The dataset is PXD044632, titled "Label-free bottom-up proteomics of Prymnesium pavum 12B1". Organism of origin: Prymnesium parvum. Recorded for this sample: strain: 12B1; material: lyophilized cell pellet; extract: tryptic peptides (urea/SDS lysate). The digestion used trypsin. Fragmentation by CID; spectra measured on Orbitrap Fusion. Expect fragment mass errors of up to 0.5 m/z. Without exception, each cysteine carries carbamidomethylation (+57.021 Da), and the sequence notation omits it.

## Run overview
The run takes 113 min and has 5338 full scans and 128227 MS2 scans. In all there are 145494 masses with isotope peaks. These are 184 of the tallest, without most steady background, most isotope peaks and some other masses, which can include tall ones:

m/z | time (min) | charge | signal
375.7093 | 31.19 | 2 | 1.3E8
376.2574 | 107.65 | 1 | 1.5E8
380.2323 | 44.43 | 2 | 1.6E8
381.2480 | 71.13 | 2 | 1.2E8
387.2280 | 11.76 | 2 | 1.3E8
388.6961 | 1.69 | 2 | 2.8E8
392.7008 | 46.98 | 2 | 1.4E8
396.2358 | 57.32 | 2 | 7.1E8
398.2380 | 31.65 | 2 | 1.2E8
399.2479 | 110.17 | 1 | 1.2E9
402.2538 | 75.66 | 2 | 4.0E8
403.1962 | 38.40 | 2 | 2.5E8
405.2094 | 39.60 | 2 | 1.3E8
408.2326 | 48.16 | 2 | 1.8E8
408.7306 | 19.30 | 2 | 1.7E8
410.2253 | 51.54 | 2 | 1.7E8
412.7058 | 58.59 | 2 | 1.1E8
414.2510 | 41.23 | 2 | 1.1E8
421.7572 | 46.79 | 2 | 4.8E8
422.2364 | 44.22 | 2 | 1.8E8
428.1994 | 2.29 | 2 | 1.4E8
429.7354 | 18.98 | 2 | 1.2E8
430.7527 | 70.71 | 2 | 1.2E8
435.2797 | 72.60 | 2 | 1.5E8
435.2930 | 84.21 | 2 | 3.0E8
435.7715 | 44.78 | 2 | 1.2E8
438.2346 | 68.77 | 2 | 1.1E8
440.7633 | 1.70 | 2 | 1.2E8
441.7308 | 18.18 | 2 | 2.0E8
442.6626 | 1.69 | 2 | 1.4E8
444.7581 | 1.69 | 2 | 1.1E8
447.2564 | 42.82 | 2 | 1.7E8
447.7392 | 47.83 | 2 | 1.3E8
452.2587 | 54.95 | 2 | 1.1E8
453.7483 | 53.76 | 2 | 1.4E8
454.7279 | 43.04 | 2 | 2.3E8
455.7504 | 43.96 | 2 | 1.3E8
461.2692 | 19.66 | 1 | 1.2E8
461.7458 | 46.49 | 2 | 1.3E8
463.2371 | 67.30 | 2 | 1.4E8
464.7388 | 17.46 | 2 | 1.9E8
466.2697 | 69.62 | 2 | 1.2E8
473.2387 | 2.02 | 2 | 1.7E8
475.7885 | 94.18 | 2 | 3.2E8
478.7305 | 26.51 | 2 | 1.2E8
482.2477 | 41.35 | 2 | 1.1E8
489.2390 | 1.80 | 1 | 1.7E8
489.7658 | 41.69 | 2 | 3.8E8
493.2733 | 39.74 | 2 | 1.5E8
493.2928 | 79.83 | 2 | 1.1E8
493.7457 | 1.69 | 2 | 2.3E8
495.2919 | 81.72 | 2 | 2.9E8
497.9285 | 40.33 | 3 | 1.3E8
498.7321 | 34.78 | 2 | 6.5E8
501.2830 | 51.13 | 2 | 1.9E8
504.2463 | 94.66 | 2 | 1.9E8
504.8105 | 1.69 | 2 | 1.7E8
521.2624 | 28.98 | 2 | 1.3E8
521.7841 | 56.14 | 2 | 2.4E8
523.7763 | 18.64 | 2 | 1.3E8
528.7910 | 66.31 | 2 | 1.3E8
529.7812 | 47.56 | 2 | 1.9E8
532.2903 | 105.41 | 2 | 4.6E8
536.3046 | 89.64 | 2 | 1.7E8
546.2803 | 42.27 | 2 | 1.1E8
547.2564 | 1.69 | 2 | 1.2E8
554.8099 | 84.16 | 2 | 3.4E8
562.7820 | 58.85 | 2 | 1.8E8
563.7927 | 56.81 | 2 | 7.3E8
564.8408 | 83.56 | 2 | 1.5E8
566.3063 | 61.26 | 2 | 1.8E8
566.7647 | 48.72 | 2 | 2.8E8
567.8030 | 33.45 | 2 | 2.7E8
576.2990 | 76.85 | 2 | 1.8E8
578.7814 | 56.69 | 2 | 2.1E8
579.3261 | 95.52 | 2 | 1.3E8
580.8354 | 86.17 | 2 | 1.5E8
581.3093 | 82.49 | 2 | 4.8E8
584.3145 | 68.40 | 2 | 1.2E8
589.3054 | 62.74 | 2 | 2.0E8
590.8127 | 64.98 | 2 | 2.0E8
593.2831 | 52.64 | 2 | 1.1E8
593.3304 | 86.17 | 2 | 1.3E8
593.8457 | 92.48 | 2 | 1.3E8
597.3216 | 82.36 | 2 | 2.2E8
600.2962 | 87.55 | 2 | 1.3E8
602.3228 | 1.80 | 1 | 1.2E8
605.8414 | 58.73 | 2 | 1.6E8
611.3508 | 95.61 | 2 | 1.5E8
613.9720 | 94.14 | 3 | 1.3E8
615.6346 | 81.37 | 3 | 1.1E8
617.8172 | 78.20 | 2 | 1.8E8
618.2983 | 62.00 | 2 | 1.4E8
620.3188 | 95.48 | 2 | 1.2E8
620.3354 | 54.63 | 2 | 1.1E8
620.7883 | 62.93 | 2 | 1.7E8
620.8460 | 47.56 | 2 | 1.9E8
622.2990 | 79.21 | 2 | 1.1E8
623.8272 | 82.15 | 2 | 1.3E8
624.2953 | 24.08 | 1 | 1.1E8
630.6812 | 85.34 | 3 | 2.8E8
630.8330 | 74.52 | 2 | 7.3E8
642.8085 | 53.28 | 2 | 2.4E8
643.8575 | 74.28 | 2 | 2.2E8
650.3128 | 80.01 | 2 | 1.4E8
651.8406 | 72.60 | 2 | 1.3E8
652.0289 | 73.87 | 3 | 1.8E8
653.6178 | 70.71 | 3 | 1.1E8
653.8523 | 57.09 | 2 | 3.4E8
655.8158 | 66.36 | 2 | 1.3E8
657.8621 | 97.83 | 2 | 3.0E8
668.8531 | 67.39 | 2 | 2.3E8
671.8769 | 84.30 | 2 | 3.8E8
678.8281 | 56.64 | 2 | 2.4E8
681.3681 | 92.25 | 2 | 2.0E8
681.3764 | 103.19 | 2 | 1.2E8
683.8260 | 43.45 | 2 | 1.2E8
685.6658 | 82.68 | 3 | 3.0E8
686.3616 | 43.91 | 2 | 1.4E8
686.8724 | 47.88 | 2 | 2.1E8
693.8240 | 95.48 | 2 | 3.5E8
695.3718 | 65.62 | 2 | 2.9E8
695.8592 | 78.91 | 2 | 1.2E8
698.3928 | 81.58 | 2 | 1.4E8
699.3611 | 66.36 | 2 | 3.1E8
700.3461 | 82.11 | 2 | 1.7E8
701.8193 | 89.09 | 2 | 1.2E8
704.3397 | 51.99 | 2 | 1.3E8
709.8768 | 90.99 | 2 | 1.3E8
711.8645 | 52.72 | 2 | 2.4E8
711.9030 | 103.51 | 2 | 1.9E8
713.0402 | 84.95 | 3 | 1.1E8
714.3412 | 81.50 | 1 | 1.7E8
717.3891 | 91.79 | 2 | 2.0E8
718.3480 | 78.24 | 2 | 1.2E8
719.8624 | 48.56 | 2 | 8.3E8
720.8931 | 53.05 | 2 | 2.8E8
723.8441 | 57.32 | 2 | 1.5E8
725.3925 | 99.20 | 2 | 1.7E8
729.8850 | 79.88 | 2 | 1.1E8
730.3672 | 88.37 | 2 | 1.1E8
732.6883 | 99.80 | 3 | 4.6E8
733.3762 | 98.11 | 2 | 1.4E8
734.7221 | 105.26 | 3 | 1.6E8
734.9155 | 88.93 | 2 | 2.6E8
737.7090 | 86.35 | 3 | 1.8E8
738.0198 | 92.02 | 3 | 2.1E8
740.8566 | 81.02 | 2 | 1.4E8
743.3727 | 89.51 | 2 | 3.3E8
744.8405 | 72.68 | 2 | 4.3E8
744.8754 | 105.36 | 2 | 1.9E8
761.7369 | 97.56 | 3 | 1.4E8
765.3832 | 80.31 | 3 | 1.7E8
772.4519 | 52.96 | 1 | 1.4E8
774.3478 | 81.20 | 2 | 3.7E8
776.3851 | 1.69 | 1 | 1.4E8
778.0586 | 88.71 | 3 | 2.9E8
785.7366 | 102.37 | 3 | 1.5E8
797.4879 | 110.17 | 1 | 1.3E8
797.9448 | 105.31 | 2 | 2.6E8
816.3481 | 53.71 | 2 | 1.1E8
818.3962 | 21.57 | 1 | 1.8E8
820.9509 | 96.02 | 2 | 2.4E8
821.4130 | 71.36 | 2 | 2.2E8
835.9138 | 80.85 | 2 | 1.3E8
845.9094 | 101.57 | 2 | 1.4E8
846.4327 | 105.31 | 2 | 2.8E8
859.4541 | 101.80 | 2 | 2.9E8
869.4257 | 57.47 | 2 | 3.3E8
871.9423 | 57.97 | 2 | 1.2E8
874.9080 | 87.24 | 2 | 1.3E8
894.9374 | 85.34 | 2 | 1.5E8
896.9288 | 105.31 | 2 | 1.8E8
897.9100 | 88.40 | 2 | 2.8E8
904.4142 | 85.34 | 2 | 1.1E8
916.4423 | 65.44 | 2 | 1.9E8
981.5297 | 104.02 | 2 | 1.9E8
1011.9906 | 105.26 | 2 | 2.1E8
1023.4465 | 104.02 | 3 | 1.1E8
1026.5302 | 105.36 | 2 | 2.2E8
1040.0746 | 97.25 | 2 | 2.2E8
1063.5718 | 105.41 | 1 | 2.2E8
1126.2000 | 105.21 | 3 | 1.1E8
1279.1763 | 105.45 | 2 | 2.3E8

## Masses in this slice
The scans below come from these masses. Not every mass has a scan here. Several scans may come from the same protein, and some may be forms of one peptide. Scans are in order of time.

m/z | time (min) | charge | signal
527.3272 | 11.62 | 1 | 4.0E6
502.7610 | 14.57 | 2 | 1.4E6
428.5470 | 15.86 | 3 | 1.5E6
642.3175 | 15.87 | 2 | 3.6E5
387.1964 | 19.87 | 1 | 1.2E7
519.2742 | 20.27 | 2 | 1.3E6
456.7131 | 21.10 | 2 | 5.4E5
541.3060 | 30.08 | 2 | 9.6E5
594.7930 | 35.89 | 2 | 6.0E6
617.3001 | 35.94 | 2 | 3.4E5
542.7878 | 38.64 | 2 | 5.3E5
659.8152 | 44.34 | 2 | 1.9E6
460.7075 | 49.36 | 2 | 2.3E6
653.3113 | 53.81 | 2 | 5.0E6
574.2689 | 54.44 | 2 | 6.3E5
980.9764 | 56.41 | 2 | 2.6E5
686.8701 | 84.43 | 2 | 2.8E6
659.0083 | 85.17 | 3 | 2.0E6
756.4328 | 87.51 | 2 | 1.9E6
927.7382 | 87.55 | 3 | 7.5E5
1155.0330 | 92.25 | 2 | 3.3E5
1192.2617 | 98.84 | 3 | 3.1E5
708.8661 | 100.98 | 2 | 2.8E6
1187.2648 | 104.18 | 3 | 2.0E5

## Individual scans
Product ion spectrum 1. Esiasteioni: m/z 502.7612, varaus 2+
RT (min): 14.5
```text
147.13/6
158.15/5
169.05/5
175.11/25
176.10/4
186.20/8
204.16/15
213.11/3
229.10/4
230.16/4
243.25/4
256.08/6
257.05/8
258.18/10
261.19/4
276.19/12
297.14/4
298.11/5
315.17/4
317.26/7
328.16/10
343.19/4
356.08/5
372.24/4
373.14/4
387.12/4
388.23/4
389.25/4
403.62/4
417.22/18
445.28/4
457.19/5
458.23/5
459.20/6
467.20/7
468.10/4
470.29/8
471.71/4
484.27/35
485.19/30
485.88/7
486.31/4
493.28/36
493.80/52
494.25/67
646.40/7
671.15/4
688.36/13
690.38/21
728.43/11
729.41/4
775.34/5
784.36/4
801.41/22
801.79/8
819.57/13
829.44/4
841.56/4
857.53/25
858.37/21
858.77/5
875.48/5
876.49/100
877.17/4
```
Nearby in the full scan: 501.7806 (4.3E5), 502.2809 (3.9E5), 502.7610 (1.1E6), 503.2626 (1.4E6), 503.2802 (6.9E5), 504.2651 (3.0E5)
Possible sequences:
  KGEGGMQLGK (0.99)
Source protein: Coatomer subunit delta (AB1Y20_012025, A0AB34IPR6)
Peak annotations: 147.13 (y1) | 158.15 (a2) | 169.05 (b2-NH3) | 204.16 (y2) | 297.14 (b3-H2O) | 298.11 (b3-NH3) | 315.17 (b3) | 317.26 (y3) | 372.24 (b4) | 445.28 (y4) | 493.80 (prec-H2O++) | 688.36 (b7) | 690.38 (y7) | 784.36 (b8-NH3) | 801.41 (b8) | 819.57 (y8) | 876.49 (y9)

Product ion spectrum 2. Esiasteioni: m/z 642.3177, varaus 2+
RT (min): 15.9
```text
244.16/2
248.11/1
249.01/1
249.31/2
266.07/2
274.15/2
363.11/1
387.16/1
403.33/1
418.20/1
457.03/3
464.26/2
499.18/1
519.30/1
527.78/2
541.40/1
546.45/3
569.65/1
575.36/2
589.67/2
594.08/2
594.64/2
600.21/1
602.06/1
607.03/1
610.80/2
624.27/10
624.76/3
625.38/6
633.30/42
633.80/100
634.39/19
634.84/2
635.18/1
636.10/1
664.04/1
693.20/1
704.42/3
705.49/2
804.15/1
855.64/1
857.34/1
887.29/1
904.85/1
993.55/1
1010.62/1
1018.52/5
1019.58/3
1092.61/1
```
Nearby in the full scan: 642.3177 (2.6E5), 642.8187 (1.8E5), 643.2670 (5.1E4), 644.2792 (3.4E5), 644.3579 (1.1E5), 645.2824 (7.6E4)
Possible sequences:
  QHNTVETAEVR (0.99)
Source protein: Coatomer subunit delta (AB1Y20_012025, A0AB34IPR6)
Peak annotations: 575.36 (y5) | 633.80 (prec-H2O++) | 704.42 (y6) | 1018.52 (y9) | 1019.58 (y9 13C)

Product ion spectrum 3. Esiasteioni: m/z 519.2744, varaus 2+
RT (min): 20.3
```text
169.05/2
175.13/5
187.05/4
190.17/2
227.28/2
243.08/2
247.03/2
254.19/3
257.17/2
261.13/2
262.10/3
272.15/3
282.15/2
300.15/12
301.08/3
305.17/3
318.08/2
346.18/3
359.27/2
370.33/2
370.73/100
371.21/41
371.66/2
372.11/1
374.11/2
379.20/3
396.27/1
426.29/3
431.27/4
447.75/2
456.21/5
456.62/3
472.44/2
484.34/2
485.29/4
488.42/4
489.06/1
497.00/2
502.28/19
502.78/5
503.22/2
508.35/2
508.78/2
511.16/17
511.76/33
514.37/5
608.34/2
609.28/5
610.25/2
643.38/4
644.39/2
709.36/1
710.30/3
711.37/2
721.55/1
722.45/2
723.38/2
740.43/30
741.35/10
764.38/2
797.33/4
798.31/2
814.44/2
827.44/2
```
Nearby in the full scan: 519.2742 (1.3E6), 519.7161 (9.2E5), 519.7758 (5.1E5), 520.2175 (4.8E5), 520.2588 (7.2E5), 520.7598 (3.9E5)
Possible sequences:
  DASPRAAPPR (0.25)
  anything else (0.75)
Source protein: Uncharacterized protein (AB1Y20_002756, A0AB34J9Y9), if the peptide is right
Peak annotations: 169.05 (b2-H2O) | 175.13 (y1) | 187.05 (b2) | 254.19 (y2-H2O) | 272.15 (y2) | 371.21 (b4) | 511.16 (y5)

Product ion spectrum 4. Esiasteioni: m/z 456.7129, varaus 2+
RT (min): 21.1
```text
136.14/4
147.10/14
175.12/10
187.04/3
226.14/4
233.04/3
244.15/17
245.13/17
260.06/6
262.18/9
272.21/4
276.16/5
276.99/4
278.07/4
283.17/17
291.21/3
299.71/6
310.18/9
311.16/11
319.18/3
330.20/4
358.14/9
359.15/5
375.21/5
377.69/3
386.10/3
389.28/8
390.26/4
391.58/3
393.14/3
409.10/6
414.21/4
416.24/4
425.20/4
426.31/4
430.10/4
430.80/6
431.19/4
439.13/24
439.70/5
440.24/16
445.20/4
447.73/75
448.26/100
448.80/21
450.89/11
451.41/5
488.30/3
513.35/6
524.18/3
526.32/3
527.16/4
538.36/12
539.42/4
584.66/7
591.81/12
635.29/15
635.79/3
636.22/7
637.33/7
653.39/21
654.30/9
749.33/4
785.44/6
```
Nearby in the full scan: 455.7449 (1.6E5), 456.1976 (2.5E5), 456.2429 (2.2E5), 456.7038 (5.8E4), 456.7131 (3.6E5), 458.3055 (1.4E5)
Possible sequences:
  QFVEM(ox)SR (0.90)
Source protein: Coatomer subunit delta (AB1Y20_012025, A0AB34IPR6)
Peak annotations: 175.12 (y1) | 244.15 (y2-H2O) | 262.18 (y2) | 276.16 (b2) | 310.18 (y5-H2O++) | 358.14 (b3-NH3) | 375.21 (b3) | 447.73 (prec-H2O++) | 538.36 (y4) | 539.42 (y4 13C)

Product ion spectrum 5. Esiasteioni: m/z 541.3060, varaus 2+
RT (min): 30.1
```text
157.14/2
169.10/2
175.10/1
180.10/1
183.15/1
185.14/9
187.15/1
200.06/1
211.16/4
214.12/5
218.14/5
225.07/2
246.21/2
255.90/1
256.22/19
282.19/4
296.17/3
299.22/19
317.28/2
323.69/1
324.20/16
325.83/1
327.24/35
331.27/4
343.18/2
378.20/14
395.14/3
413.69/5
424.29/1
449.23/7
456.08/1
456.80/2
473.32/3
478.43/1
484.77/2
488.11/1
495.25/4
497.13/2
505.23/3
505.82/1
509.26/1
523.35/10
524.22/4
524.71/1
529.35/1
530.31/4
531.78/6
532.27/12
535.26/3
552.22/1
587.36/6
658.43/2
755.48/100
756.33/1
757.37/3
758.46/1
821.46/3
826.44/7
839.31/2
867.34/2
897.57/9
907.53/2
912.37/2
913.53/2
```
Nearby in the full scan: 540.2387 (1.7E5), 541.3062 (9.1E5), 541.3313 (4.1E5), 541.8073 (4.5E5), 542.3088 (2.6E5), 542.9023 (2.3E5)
Possible sequences:
  LAAAPAGGGVAAR (0.99)
Source protein: Beta-glucosidase (AB1Y20_005555, A0AB34J3N6)
Peak annotations: 185.14 (b2) | 256.22 (b3) | 299.22 (a4 or y3-H2O) | 327.24 (b4) | 378.20 (y9++) | 413.69 (y10++) | 449.23 (y11++) | 473.32 (y5) | 484.77 (y12++) | 495.25 (b6) | 530.31 (y6) | 532.27 (prec-H2O++) | 587.36 (y7) | 755.48 (y9) | 756.33 (y9 13C) | 826.44 (y10) | 897.57 (y11)

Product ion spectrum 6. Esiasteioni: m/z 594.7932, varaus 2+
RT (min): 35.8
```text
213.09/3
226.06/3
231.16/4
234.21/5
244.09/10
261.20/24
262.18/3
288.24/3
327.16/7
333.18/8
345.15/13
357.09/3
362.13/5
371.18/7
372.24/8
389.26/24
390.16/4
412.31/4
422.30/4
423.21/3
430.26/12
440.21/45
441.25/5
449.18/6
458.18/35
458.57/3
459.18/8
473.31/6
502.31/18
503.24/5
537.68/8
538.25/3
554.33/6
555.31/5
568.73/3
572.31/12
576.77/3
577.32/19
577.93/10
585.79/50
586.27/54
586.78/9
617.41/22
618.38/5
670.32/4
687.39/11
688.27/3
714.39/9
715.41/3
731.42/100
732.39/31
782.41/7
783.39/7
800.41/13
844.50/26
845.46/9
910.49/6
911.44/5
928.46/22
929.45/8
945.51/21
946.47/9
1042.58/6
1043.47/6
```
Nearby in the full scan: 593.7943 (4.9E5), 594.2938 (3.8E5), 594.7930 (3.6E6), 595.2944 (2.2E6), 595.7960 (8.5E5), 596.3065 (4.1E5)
Possible sequences:
  GGETINDLQNK (0.99)
Source protein: WW domain-containing protein (AB1Y20_014088, A0AB34IHF2)
Peak annotations: 226.06 (b3-H2O) | 244.09 (b3) | 261.20 (y2) | 327.16 (b4-H2O) | 345.15 (b4) | 371.18 (y3-H2O) | 372.24 (y3-NH3) | 389.26 (y3) | 390.16 (y3 13C) | 430.26 (a5) | 440.21 (b5-H2O) | 441.25 (b5-H2O 13C) | 458.18 (b5) | 473.31 (y8++) | 502.31 (y4) | 503.24 (y4 13C) | 554.33 (b6-H2O) | 572.31 (b6) | 585.79 (prec-H2O++) | 617.41 (y5) | 618.38 (y5 13C) | 670.32 (b7-NH3) | 687.39 (b7) | 688.27 (b7 13C) | 714.39 (y6-NH3) | 715.41 (y6-NH3 13C) | 731.42 (y6) | 732.39 (y6 13C) | 782.41 (b8-H2O) | 783.39 (b8-NH3) | 800.41 (b8) | 844.50 (y7) | 845.46 (y7 13C) | 910.49 (b9-H2O) | 928.46 (b9) | 929.45 (b9 13C) | 945.51 (y8) | 946.47 (y8 13C) | 1042.58 (b10)

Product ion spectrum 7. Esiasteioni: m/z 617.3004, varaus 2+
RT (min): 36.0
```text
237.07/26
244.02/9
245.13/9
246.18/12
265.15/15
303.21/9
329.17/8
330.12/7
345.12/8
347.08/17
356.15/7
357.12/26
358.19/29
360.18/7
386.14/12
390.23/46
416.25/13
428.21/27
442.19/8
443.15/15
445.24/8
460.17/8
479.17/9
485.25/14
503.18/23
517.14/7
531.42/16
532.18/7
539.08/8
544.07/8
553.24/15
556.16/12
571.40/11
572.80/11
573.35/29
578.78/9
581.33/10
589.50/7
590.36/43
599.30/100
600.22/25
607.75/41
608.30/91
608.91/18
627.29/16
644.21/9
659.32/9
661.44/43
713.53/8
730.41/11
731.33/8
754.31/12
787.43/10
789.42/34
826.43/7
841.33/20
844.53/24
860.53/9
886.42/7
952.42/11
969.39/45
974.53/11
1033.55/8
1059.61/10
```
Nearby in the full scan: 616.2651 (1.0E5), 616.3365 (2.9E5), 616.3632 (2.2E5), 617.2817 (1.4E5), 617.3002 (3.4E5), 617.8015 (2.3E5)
Possible sequences:
  GAMNAQASLSQR (0.99)
Source protein: Magnesium transporter (AB1Y20_022624, A0AB34JGS3)
Peak annotations: 303.21 (y2) | 356.15 (b4-H2O) | 357.12 (b4-NH3) | 390.23 (y3) | 428.21 (b5-NH3) | 445.24 (b5) | 503.18 (y4) | 556.16 (b6-NH3) | 573.35 (b6 or y5-NH3) | 590.36 (y5) | 608.30 (prec-H2O++) | 627.29 (b7-NH3) | 644.21 (b7) | 661.44 (y6) | 789.42 (y7) | 826.43 (b9-H2O) | 844.53 (b9) | 860.53 (y8) | 974.53 (y9) | 1059.61 (b11)

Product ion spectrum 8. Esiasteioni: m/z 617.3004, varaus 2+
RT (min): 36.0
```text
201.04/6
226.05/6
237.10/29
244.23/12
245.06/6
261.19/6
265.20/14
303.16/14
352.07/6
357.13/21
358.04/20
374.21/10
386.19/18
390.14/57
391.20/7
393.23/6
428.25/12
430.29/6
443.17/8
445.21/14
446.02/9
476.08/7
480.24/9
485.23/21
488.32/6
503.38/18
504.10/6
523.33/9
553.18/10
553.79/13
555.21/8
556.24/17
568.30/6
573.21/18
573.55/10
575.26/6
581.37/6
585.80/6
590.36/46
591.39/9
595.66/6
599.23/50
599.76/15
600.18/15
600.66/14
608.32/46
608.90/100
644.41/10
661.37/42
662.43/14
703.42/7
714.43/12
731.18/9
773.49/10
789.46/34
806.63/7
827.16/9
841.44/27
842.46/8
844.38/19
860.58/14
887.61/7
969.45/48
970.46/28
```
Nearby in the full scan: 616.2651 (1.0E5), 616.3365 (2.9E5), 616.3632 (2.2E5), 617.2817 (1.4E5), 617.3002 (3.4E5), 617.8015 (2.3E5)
Same precursor as scan 7 and at about the same time. Shared peaks include scan 7's b9, y2, y3, y4, y5, y6, y7 and y8.
Possible sequences:
  GAMNAQASLSQR (0.99)
Source protein: Magnesium transporter (AB1Y20_022624, A0AB34JGS3)
Peak annotations: 303.16 (y2) | 357.13 (b4-NH3) | 374.21 (b4) | 390.14 (y3) | 391.20 (y3 13C) | 428.25 (b5-NH3) | 445.21 (b5) | 503.38 (y4) | 555.21 (b6-H2O) | 556.24 (b6-NH3) | 573.21 (b6) | 590.36 (y5) | 591.39 (y5 13C) | 608.32 (prec-H2O++) | 644.41 (b7 or y6-NH3) | 661.37 (y6) | 662.43 (y6 13C) | 703.42 (a8) | 731.18 (b8) | 789.46 (y7) | 844.38 (b9) | 860.58 (y8)

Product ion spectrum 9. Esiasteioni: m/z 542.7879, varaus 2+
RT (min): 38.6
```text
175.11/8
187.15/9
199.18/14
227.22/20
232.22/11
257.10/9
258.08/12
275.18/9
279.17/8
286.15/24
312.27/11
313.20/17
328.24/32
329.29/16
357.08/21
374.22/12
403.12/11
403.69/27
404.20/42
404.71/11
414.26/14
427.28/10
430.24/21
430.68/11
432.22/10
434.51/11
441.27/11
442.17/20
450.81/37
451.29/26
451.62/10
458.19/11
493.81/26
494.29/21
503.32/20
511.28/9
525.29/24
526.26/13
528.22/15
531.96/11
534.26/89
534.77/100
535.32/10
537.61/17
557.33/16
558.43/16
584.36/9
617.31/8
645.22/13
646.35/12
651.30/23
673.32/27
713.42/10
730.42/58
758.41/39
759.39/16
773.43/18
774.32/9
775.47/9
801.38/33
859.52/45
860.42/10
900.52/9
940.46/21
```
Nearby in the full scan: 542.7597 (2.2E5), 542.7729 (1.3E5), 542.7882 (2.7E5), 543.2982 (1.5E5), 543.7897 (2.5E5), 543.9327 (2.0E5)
Possible sequences:
  ALQQSPLDGR (0.99)
Source protein: Beta-glucosidase (AB1Y20_005555, A0AB34J3N6)
Peak annotations: 175.11 (y1) | 232.22 (y2) | 279.17 (y5++) | 313.20 (b3) | 441.27 (b4) | 450.81 (y8++) | 511.28 (b5-NH3) | 528.22 (b5) | 534.26 (prec-H2O++) | 534.77 (prec-NH3++) | 557.33 (y5) | 900.52 (y8)

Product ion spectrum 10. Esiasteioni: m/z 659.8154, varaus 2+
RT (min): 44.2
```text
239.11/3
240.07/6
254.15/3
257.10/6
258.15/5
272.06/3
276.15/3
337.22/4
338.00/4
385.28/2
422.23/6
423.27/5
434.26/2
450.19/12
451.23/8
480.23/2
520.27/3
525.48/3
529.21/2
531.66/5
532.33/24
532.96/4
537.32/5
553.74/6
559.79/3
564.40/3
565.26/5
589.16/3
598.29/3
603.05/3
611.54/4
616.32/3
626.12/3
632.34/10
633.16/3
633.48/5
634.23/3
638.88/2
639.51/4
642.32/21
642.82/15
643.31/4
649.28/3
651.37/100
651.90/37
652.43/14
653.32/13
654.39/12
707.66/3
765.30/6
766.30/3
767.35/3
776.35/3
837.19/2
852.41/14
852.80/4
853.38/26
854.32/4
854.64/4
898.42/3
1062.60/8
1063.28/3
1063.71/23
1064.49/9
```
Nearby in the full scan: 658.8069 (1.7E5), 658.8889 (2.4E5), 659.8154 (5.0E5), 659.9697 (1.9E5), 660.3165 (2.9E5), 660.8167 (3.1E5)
Possible sequences:
  QQPISLSCEEK (0.99)
Source protein: Coatomer subunit delta (AB1Y20_012025, A0AB34IPR6)
Peak annotations: 239.11 (b2-H2O) | 240.07 (b2-NH3) | 257.10 (b2) | 276.15 (y2) | 337.22 (b3-NH3) | 450.19 (b4-NH3) | 537.32 (b5-NH3) | 565.26 (y4) | 765.30 (y6) | 766.30 (y6 13C) | 852.41 (y7) | 1062.60 (y9)

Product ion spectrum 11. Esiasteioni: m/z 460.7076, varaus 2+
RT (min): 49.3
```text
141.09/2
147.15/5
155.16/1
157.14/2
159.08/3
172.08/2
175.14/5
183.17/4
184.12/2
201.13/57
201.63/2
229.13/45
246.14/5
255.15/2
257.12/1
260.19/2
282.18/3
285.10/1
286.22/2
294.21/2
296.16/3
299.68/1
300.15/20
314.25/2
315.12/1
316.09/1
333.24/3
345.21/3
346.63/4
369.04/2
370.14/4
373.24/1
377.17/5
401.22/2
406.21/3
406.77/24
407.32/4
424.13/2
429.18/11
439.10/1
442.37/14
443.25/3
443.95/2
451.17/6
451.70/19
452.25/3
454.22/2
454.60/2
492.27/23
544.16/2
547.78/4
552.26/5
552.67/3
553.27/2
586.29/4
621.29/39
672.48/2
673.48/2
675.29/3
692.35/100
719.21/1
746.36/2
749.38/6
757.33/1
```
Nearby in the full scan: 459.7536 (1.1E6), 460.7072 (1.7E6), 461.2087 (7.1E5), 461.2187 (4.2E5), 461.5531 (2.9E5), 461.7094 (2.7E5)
Possible sequences:
  DLAEDMAR (0.99)
Source protein: Coatomer subunit delta (AB1Y20_012025, A0AB34IPR6)
Peak annotations: 157.14 (y1-H2O) | 175.14 (y1) | 201.13 (a2) | 229.13 (b2) | 246.14 (y2) | 282.18 (b3-H2O) | 300.15 (b3) | 346.63 (y6++) | 377.17 (y3) | 429.18 (b4) | 451.70 (prec-H2O++) | 492.27 (y4) | 621.29 (y5) | 692.35 (y6) | 746.36 (b7)

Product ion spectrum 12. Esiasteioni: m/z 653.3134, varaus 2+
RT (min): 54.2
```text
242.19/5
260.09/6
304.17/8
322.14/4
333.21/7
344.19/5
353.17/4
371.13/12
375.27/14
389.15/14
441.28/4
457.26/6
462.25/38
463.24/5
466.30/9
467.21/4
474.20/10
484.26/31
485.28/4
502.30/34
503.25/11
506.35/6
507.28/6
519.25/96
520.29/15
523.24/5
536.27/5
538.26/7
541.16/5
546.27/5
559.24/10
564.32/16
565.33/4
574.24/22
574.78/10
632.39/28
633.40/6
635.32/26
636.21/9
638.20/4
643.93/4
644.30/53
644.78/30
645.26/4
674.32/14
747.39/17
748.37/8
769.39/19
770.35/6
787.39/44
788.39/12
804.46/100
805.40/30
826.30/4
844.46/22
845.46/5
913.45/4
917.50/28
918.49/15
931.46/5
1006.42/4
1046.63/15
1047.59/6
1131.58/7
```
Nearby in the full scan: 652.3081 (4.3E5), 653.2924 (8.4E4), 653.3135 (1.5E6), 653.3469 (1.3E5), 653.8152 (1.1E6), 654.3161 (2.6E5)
Possible sequences:
  SATELGDIGSAER (0.99)
Source protein: isopentenyl-diphosphate Delta-isomerase (AB1Y20_009410, A0AB34K4N7)
Peak annotations: 242.19 (b3-H2O) | 260.09 (b3) | 304.17 (y2) | 371.13 (b4-H2O) | 375.27 (y3) | 389.15 (b4) | 462.25 (y4) | 463.24 (y4 13C) | 474.20 (a5) | 484.26 (b5-H2O) | 502.30 (b5) | 503.25 (b5 13C) | 519.25 (y5) | 520.29 (y5 13C) | 559.24 (b6) | 574.24 (y11++) | 632.39 (y6) | 633.40 (y6 13C) | 644.30 (prec-H2O++) | 674.32 (b7) | 747.39 (y7) | 748.37 (y7 13C) | 769.39 (b8-H2O) | 770.35 (b8-H2O 13C) | 787.39 (b8) | 788.39 (b8 13C) | 804.46 (y8) | 805.40 (y8 13C) | 844.46 (b9) | 845.46 (b9 13C) | 913.45 (b10-H2O) | 917.50 (y9) | 918.49 (y9 13C) | 931.46 (b10) | 1046.63 (y10) | 1047.59 (y10 13C) | 1131.58 (b12)

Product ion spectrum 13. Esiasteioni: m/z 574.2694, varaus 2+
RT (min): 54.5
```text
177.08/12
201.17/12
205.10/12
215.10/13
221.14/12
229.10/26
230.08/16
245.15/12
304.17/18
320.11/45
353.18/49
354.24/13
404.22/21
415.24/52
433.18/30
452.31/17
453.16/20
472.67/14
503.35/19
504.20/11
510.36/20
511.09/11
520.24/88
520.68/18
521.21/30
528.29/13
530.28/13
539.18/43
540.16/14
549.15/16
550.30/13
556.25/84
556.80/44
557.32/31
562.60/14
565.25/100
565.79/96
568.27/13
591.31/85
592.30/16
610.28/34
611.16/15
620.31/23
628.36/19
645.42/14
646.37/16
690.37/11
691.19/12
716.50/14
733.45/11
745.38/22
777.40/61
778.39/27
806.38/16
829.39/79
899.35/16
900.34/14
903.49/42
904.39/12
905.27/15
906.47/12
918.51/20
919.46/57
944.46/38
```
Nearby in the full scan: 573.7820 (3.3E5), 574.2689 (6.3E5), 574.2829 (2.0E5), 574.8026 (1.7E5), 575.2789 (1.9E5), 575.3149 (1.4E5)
Possible sequences:
  ELQWASEER (0.98)
Source protein: isopentenyl-diphosphate Delta-isomerase (AB1Y20_009410, A0AB34K4N7)
Peak annotations: 215.10 (a2) | 304.17 (y2) | 353.18 (b3-H2O) | 433.18 (y3) | 520.24 (y4) | 565.25 (prec-H2O++) | 591.31 (y5) | 592.30 (y5 13C) | 610.28 (b5-H2O) | 611.16 (b5-H2O 13C) | 628.36 (b5) | 777.40 (y6) | 778.39 (y6 13C)

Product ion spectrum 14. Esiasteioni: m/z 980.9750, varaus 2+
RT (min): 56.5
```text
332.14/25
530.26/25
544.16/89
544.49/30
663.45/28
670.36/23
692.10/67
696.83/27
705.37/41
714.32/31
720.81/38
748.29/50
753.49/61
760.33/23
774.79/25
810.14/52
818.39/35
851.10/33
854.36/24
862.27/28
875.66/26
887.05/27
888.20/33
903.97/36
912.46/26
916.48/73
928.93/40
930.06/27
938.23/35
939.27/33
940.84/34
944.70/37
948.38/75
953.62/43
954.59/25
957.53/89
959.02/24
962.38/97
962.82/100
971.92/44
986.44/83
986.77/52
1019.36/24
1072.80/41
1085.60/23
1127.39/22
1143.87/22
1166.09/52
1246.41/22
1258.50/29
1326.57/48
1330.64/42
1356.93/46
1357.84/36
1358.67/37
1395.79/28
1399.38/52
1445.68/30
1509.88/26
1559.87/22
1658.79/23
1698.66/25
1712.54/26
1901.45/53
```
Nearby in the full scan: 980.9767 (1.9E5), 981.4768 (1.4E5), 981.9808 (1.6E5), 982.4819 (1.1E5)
Possible sequences:
  SNTVASATGSVPASAGLNGDGK (0.90)
Source protein: WD repeat-containing protein 60 (AB1Y20_009403, A0AB34K218)
Peak annotations: 818.39 (y9) | 957.53 (b11-H2O) | 971.92 (prec-H2O++) | 986.44 (y11) | 1085.60 (y12) | 1330.64 (y15) | 1358.67 (b16) | 1559.87 (y18) | 1658.79 (y19)

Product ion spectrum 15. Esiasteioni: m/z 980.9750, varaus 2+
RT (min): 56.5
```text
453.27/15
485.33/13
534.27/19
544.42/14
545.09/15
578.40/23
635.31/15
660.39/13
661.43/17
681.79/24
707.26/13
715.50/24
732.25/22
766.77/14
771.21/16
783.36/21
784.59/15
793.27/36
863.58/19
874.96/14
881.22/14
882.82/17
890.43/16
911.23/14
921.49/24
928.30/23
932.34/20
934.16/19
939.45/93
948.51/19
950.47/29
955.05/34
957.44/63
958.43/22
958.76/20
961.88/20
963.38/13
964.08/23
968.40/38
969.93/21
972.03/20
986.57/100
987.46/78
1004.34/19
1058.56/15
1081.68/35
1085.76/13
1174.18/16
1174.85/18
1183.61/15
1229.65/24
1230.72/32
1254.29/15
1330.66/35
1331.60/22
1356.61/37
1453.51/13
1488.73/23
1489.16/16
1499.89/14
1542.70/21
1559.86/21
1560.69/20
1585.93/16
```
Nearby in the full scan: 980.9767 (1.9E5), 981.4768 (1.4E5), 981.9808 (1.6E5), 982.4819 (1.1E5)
Same precursor as scan 14 and at about the same time. The peaks in common include that scan's y11, y12, y15 and y18.
Possible sequences:
  SNTVASATGSVPASAGLNGDGK (0.90)
Source protein: WD repeat-containing protein 60 (AB1Y20_009403, A0AB34K218)
Peak annotations: 660.39 (y7) | 715.50 (b8-NH3) | 732.25 (b8) | 957.44 (b11-H2O) | 972.03 (prec-H2O++) | 986.57 (y11) | 987.46 (y11 13C) | 1085.76 (y12) | 1229.65 (y14) | 1230.72 (b14) | 1330.66 (y15) | 1331.60 (y15 13C) | 1488.73 (y17) | 1542.70 (y18-NH3) | 1559.86 (y18) | 1560.69 (y18 13C) | 1585.93 (b18)

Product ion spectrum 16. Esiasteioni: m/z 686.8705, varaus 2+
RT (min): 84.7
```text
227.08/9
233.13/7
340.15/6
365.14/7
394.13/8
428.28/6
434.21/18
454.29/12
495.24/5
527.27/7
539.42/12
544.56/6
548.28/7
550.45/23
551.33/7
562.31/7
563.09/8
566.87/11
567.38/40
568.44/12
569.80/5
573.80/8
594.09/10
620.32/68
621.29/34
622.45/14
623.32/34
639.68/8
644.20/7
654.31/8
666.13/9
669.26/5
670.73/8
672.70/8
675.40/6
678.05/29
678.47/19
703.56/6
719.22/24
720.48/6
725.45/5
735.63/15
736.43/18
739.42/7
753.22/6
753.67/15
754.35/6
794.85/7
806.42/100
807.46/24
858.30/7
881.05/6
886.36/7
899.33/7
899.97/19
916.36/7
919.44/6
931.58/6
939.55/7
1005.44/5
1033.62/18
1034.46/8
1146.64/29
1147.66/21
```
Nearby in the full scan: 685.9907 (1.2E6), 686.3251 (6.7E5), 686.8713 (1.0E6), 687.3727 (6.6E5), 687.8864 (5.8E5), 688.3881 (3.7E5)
Possible sequences:
  LILNISVGESGDR (0.99)
Source protein: 50S ribosomal protein L5, chloroplastic (AB1Y20_003633, A0AB34J736)
Peak annotations: 227.08 (b2) | 340.15 (b3) | 434.21 (y4) | 454.29 (b4) | 539.42 (a5) | 550.45 (b5-NH3) | 551.33 (b5-NH3 13C) | 563.09 (y5) | 567.38 (b5) | 568.44 (b5 13C) | 573.80 (y11++) | 620.32 (y6) | 621.29 (y6 13C) | 654.31 (b6) | 678.05 (prec-H2O++) | 719.22 (y7) | 735.63 (b7-H2O) | 736.43 (b7-NH3) | 753.67 (b7) | 806.42 (y8) | 807.46 (y8 13C) | 919.44 (y9) | 939.55 (b9) | 1033.62 (y10) | 1034.46 (y10 13C) | 1146.64 (y11) | 1147.66 (y11 13C)

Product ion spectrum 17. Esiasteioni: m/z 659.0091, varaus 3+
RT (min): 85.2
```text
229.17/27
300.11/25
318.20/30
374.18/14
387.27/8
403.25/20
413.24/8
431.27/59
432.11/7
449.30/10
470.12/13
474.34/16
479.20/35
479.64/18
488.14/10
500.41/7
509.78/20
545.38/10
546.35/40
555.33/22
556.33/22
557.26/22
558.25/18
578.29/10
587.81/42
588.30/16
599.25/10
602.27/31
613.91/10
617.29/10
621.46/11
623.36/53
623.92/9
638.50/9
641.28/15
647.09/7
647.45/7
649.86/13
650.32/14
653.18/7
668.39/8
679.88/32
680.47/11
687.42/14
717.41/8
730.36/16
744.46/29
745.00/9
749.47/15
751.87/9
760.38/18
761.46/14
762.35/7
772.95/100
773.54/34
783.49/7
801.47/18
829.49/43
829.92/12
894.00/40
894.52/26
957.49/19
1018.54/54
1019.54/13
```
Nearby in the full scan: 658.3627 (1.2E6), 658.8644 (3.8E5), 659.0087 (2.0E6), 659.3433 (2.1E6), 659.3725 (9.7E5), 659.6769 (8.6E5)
Possible sequences:
  TSELGELARPTAFGAGLER (0.99)
Source protein: isopentenyl-diphosphate Delta-isomerase (AB1Y20_009410, A0AB34K4N7)
Peak annotations: 300.11 (b3-H2O) | 318.20 (b3) | 403.25 (a4) | 413.24 (b4-H2O) | 431.27 (b4) | 432.11 (b4 13C) | 474.34 (y4) | 479.20 (b9++) | 488.14 (b5) | 509.78 (y10++) | 545.38 (y5) | 578.29 (b11++) | 587.81 (y11++) | 599.25 (b6-H2O) | 602.27 (y6) | 613.91 (b12++) | 617.29 (b6) | 623.36 (y12++) | 653.18 (prec-H2O+++) | 679.88 (y13++) | 687.42 (b13++) | 730.36 (b7) | 744.46 (y14++) | 749.47 (y7) | 751.87 (b15++) | 772.95 (y15++) | 783.49 (b8-H2O) | 801.47 (b8) | 829.49 (y16++) | 894.00 (y17++) | 957.49 (b9) | 1018.54 (y10) | 1019.54 (y10 13C)

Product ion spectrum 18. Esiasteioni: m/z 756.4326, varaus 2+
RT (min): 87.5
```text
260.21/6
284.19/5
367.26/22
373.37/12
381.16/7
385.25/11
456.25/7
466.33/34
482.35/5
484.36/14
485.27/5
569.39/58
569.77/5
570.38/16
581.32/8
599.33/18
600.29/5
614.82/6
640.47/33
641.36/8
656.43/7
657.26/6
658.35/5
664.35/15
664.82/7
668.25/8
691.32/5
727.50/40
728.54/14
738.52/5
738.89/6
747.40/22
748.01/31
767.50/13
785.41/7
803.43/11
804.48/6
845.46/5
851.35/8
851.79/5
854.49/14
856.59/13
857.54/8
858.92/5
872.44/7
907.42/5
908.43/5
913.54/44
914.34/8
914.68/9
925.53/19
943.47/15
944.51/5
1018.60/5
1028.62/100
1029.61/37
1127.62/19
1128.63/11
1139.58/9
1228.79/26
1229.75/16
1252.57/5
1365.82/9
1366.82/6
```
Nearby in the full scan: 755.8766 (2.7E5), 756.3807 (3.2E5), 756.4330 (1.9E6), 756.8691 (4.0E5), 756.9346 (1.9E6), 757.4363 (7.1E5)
Possible sequences:
  LAVTVDGESAPVLLK (0.99)
Source protein: Uncharacterized protein (AB1Y20_004106, A0AB34J9A7)
Peak annotations: 260.21 (y2) | 284.19 (b3) | 367.26 (b4-H2O) | 373.37 (y3) | 385.25 (b4) | 456.25 (a5) | 466.33 (b5-H2O) | 484.36 (b5) | 485.27 (b5 13C) | 569.39 (y5) | 581.32 (b6-H2O) | 599.33 (b6) | 600.29 (b6 13C) | 614.82 (y12++) | 640.47 (y6) | 641.36 (y6 13C) | 656.43 (b7) | 664.35 (y13++) | 727.50 (y7) | 728.54 (y7 13C) | 747.40 (prec-H2O++) | 767.50 (b8-H2O) | 785.41 (b8) | 854.49 (b9-H2O) | 856.59 (y8) | 857.54 (y8 13C) | 872.44 (b9) | 913.54 (y9) | 914.34 (y9 13C) | 925.53 (b10-H2O) | 943.47 (b10) | 944.51 (b10 13C) | 1028.62 (y10) | 1029.61 (y10 13C) | 1127.62 (y11) | 1128.63 (y11 13C) | 1139.58 (b12) | 1228.79 (y12) | 1229.75 (y12 13C) | 1252.57 (b13) | 1365.82 (b14) | 1366.82 (b14 13C)

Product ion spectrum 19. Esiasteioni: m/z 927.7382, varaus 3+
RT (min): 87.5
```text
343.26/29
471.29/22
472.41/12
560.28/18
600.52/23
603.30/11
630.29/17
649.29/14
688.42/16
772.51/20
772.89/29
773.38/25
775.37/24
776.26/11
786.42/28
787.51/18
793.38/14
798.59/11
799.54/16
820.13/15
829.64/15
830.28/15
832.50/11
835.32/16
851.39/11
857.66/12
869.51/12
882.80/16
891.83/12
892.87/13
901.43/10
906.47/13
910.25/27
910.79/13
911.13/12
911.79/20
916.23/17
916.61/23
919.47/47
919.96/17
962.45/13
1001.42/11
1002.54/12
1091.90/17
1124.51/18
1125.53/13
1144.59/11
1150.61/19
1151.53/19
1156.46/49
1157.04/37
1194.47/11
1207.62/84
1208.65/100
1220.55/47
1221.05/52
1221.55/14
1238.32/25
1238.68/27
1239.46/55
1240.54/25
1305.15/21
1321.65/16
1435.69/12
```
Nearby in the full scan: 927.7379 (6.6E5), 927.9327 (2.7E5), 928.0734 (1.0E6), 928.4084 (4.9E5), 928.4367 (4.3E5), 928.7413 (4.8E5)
Possible sequences:
  THDGNSYWYNPQTDTSQWEKPAGV (0.90)
Source protein: WW domain-containing protein (AB1Y20_014088, A0AB34IHF2)
Peak annotations: 343.26 (y4) | 471.29 (y5) | 600.52 (y6) | 772.51 (y14++) | 775.37 (b7) | 776.26 (b7 13C) | 786.42 (y7) | 787.51 (y7 13C) | 829.64 (y15++) | 1001.42 (y9) | 1091.90 (b18++) | 1124.51 (b9) | 1125.53 (b9 13C) | 1156.46 (b19++) | 1238.68 (b10)

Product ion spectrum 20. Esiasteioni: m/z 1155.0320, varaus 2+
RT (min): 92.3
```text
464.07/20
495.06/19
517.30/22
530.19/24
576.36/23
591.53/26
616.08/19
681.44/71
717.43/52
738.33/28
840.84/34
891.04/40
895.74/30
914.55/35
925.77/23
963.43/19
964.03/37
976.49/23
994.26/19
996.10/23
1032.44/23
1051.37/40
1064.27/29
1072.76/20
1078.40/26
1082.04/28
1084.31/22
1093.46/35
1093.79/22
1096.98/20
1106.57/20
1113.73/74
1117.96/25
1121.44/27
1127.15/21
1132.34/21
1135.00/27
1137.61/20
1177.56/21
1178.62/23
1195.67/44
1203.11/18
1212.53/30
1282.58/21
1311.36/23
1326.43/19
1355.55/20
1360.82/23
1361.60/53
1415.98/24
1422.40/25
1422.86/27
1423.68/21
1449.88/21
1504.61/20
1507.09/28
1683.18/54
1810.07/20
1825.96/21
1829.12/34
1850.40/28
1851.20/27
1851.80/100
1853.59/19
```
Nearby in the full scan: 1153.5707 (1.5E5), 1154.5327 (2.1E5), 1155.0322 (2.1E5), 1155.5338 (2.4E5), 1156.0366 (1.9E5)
Possible sequences:
  NLETPSEDPLVCGSFGEEVTK with an M+1 precursor (0.80)
  anything else (0.20)
Source protein: Beta-glucosidase (AB1Y20_005555, A0AB34J3N6), if the peptide is right
Peak annotations: 976.49 (y18++) | 1113.73 (y10) | 1177.56 (b11-H2O) | 1178.62 (b11-NH3) | 1195.67 (b11) | 1212.53 (y11) | 1355.55 (b12) | 1422.86 (y13) | 1423.68 (y13 13C)

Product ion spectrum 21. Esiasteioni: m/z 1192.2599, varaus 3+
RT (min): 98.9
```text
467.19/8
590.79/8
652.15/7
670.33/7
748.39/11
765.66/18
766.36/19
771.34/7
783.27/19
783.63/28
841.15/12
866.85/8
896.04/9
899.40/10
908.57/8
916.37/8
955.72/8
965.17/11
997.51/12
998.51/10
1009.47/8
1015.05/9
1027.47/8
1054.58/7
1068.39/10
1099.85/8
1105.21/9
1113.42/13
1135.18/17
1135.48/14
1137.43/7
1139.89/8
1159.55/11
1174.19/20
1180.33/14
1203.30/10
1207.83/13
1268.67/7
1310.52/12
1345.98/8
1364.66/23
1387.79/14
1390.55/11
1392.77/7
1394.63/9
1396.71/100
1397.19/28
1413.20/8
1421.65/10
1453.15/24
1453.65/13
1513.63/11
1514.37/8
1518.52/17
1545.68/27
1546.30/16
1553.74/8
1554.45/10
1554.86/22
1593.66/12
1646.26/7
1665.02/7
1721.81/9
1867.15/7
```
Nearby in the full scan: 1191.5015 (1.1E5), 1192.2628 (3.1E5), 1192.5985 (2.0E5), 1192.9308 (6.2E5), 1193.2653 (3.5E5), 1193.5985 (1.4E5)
Possible sequences:
  GNISLGQLPM(ox)ETGGM(ox)GGSSLGGLGSFGASTAPAPLKPK (0.90)
Source protein: Coatomer subunit delta (AB1Y20_012025, A0AB34IPR6)
Peak annotations: 652.15 (b7-H2O) | 670.33 (b7) | 766.36 (b8-NH3) | 771.34 (y16++) | 783.27 (b8) | 1009.47 (y10) | 1027.47 (b10) | 1135.18 (y36+++) | 1159.55 (y26++) | 1387.79 (y30-H2O++) | 1396.71 (y30++) | 1413.20 (b31++) | 1453.15 (y31++) | 1518.52 (b15) | 1545.68 (y33++ or b34++) | 1646.26 (y35++)

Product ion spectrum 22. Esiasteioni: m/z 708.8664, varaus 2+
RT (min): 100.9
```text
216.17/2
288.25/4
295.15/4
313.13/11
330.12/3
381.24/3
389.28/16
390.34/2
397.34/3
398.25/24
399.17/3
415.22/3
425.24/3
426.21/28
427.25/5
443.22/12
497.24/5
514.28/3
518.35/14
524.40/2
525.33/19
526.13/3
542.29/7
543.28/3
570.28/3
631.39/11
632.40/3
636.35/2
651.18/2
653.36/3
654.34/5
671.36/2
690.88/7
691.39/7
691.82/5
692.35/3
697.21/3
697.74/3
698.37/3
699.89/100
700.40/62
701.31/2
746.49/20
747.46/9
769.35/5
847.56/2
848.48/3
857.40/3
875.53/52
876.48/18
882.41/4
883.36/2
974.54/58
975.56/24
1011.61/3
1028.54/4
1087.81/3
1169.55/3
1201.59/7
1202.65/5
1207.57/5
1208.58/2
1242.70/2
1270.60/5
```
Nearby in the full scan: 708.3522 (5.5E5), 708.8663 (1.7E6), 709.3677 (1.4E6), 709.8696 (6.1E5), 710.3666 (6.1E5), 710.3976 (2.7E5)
Possible sequences:
  QSNIVEDLETLR (0.99)
Source protein: Coatomer subunit delta (AB1Y20_012025, A0AB34IPR6)
Peak annotations: 216.17 (b2) | 288.25 (y2) | 313.13 (b3-NH3) | 330.12 (b3) | 389.28 (y3) | 390.34 (y3 13C) | 415.22 (a4) | 425.24 (b4-H2O) | 426.21 (b4-NH3) | 427.25 (b4-NH3 13C) | 443.22 (b4) | 514.28 (a5) | 518.35 (y4) | 524.40 (b5-H2O) | 525.33 (b5-NH3) | 526.13 (b5-NH3 13C) | 542.29 (b5) | 543.28 (b5 13C) | 631.39 (y5) | 632.40 (y5 13C) | 653.36 (b6-H2O) | 654.34 (b6-NH3) | 671.36 (b6) | 699.89 (prec-H2O++) | 746.49 (y6) | 747.46 (y6 13C) | 769.35 (b7-NH3) | 857.40 (y7-H2O) | 875.53 (y7) | 876.48 (y7 13C) | 882.41 (b8-NH3) | 883.36 (b8-NH3 13C) | 974.54 (y8) | 975.56 (y8 13C) | 1028.54 (b9) | 1201.59 (y10) | 1202.65 (y10 13C) | 1242.70 (b11) | 1270.60 (y11-H2O)

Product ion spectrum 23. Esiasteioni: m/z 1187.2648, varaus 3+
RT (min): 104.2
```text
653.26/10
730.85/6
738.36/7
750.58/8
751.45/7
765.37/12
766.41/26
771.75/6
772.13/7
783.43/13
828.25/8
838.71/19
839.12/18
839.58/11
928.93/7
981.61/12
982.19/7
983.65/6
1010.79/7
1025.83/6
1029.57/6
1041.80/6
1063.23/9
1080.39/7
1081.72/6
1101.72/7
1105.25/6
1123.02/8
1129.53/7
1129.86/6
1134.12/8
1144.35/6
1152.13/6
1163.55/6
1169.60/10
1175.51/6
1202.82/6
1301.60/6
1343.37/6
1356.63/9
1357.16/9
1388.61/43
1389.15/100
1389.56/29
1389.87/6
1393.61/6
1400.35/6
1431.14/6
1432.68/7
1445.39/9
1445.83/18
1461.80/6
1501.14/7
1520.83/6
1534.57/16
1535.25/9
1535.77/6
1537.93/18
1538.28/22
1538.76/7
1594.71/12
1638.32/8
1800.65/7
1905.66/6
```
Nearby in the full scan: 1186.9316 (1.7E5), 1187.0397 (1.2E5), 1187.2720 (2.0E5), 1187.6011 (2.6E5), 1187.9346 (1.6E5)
Possible sequences:
  GNISLGQLPM(ox)ETGGMGGSSLGGLGSFGASTAPAPLKPK with an M+1 precursor (0.60)
  GNISLGQLPMETGGM(ox)GGSSLGGLGSFGASTAPAPLKPK with an M+1 precursor (0.25)
  anything else (0.15)
Source protein: Coatomer subunit delta (AB1Y20_012025, A0AB34IPR6)
Peak annotations, assuming the first: 653.26 (y6 or b7-NH3) | 750.58 (y7) | 765.37 (b8-H2O) | 766.41 (b8-NH3) | 783.43 (b8) | 1063.23 (y34+++) | 1123.02 (y25++) | 1389.15 (y30++) | 1445.39 (y31++) | 1537.93 (y33++ or b34++) | 1594.71 (y34++ or b35++) | 1638.32 (y35++)

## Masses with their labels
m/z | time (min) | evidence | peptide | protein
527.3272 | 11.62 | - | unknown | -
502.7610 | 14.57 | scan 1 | KGEGGMQLGK | Coatomer subunit delta (A0AB34IPR6)
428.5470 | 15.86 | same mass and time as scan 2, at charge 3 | QHNTVETAEVR | Coatomer subunit delta (A0AB34IPR6)
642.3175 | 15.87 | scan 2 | QHNTVETAEVR | Coatomer subunit delta (A0AB34IPR6)
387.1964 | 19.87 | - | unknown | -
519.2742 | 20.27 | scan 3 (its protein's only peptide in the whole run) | DASPRAAPPR (only a guess) | Uncharacterized protein (A0AB34J9Y9), if the peptide is right (rests on one peptide)
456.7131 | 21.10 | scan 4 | QFVEM(ox)SR | Coatomer subunit delta (A0AB34IPR6)
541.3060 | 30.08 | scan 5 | LAAAPAGGGVAAR | Beta-glucosidase (A0AB34J3N6)
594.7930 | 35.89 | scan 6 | GGETINDLQNK | WW domain-containing protein (A0AB34IHF2)
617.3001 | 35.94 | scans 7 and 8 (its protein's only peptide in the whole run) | GAMNAQASLSQR | Magnesium transporter (A0AB34JGS3) (rests on one peptide)
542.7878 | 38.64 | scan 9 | ALQQSPLDGR | Beta-glucosidase (A0AB34J3N6)
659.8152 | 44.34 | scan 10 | QQPISLSCEEK | Coatomer subunit delta (A0AB34IPR6)
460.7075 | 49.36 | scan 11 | DLAEDMAR | Coatomer subunit delta (A0AB34IPR6)
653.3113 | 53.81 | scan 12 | SATELGDIGSAER | isopentenyl-diphosphate Delta-isomerase (A0AB34K4N7)
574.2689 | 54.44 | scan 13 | ELQWASEER | isopentenyl-diphosphate Delta-isomerase (A0AB34K4N7)
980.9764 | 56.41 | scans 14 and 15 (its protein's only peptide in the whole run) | SNTVASATGSVPASAGLNGDGK | WD repeat-containing protein 60 (A0AB34K218) (rests on one peptide)
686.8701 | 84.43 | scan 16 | LILNISVGESGDR | 50S ribosomal protein L5, chloroplastic (A0AB34J736)
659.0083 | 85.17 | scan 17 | TSELGELARPTAFGAGLER | isopentenyl-diphosphate Delta-isomerase (A0AB34K4N7)
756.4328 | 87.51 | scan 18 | LAVTVDGESAPVLLK | Uncharacterized protein (A0AB34J9A7)
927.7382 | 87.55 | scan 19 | THDGNSYWYNPQTDTSQWEKPAGV | WW domain-containing protein (A0AB34IHF2)
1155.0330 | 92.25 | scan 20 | NLETPSEDPLVCGSFGEEVTK with an M+1 precursor (uncertain) | Beta-glucosidase (A0AB34J3N6), if the peptide is right
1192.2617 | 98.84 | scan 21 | GNISLGQLPM(ox)ETGGM(ox)GGSSLGGLGSFGASTAPAPLKPK | Coatomer subunit delta (A0AB34IPR6)
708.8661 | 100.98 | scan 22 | QSNIVEDLETLR | Coatomer subunit delta (A0AB34IPR6)
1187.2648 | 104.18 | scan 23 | GNISLGQLPM(ox)ETGGMGGSSLGGLGSFGASTAPAPLKPK with an M+1 precursor (site uncertain) | Coatomer subunit delta (A0AB34IPR6)

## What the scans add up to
- Scans 1, 2, 4, 10, 11, 21, 22 and 23: 7 peptides of Coatomer subunit delta (AB1Y20_012025, A0AB34IPR6). These scans cover residues 20-26, 45-55, 73-84, 186-241 and 282-292 of its 524 residues.
- Scans 5 and 9: 2 peptides of Beta-glucosidase (AB1Y20_005555, A0AB34J3N6). These scans cover residues 179-188 and 649-661 of its 773 residues. Scan 20 may belong here too.
- Scans 6 and 19: 2 peptides of WW domain-containing protein (AB1Y20_014088, A0AB34IHF2). These scans cover residues 48-58 and 225-248 of its 248 residues.
- Scans 12, 13 and 17: 3 peptides of isopentenyl-diphosphate Delta-isomerase (AB1Y20_009410, A0AB34K4N7). These scans cover residues 284-305 and 608-626 of its 801 residues.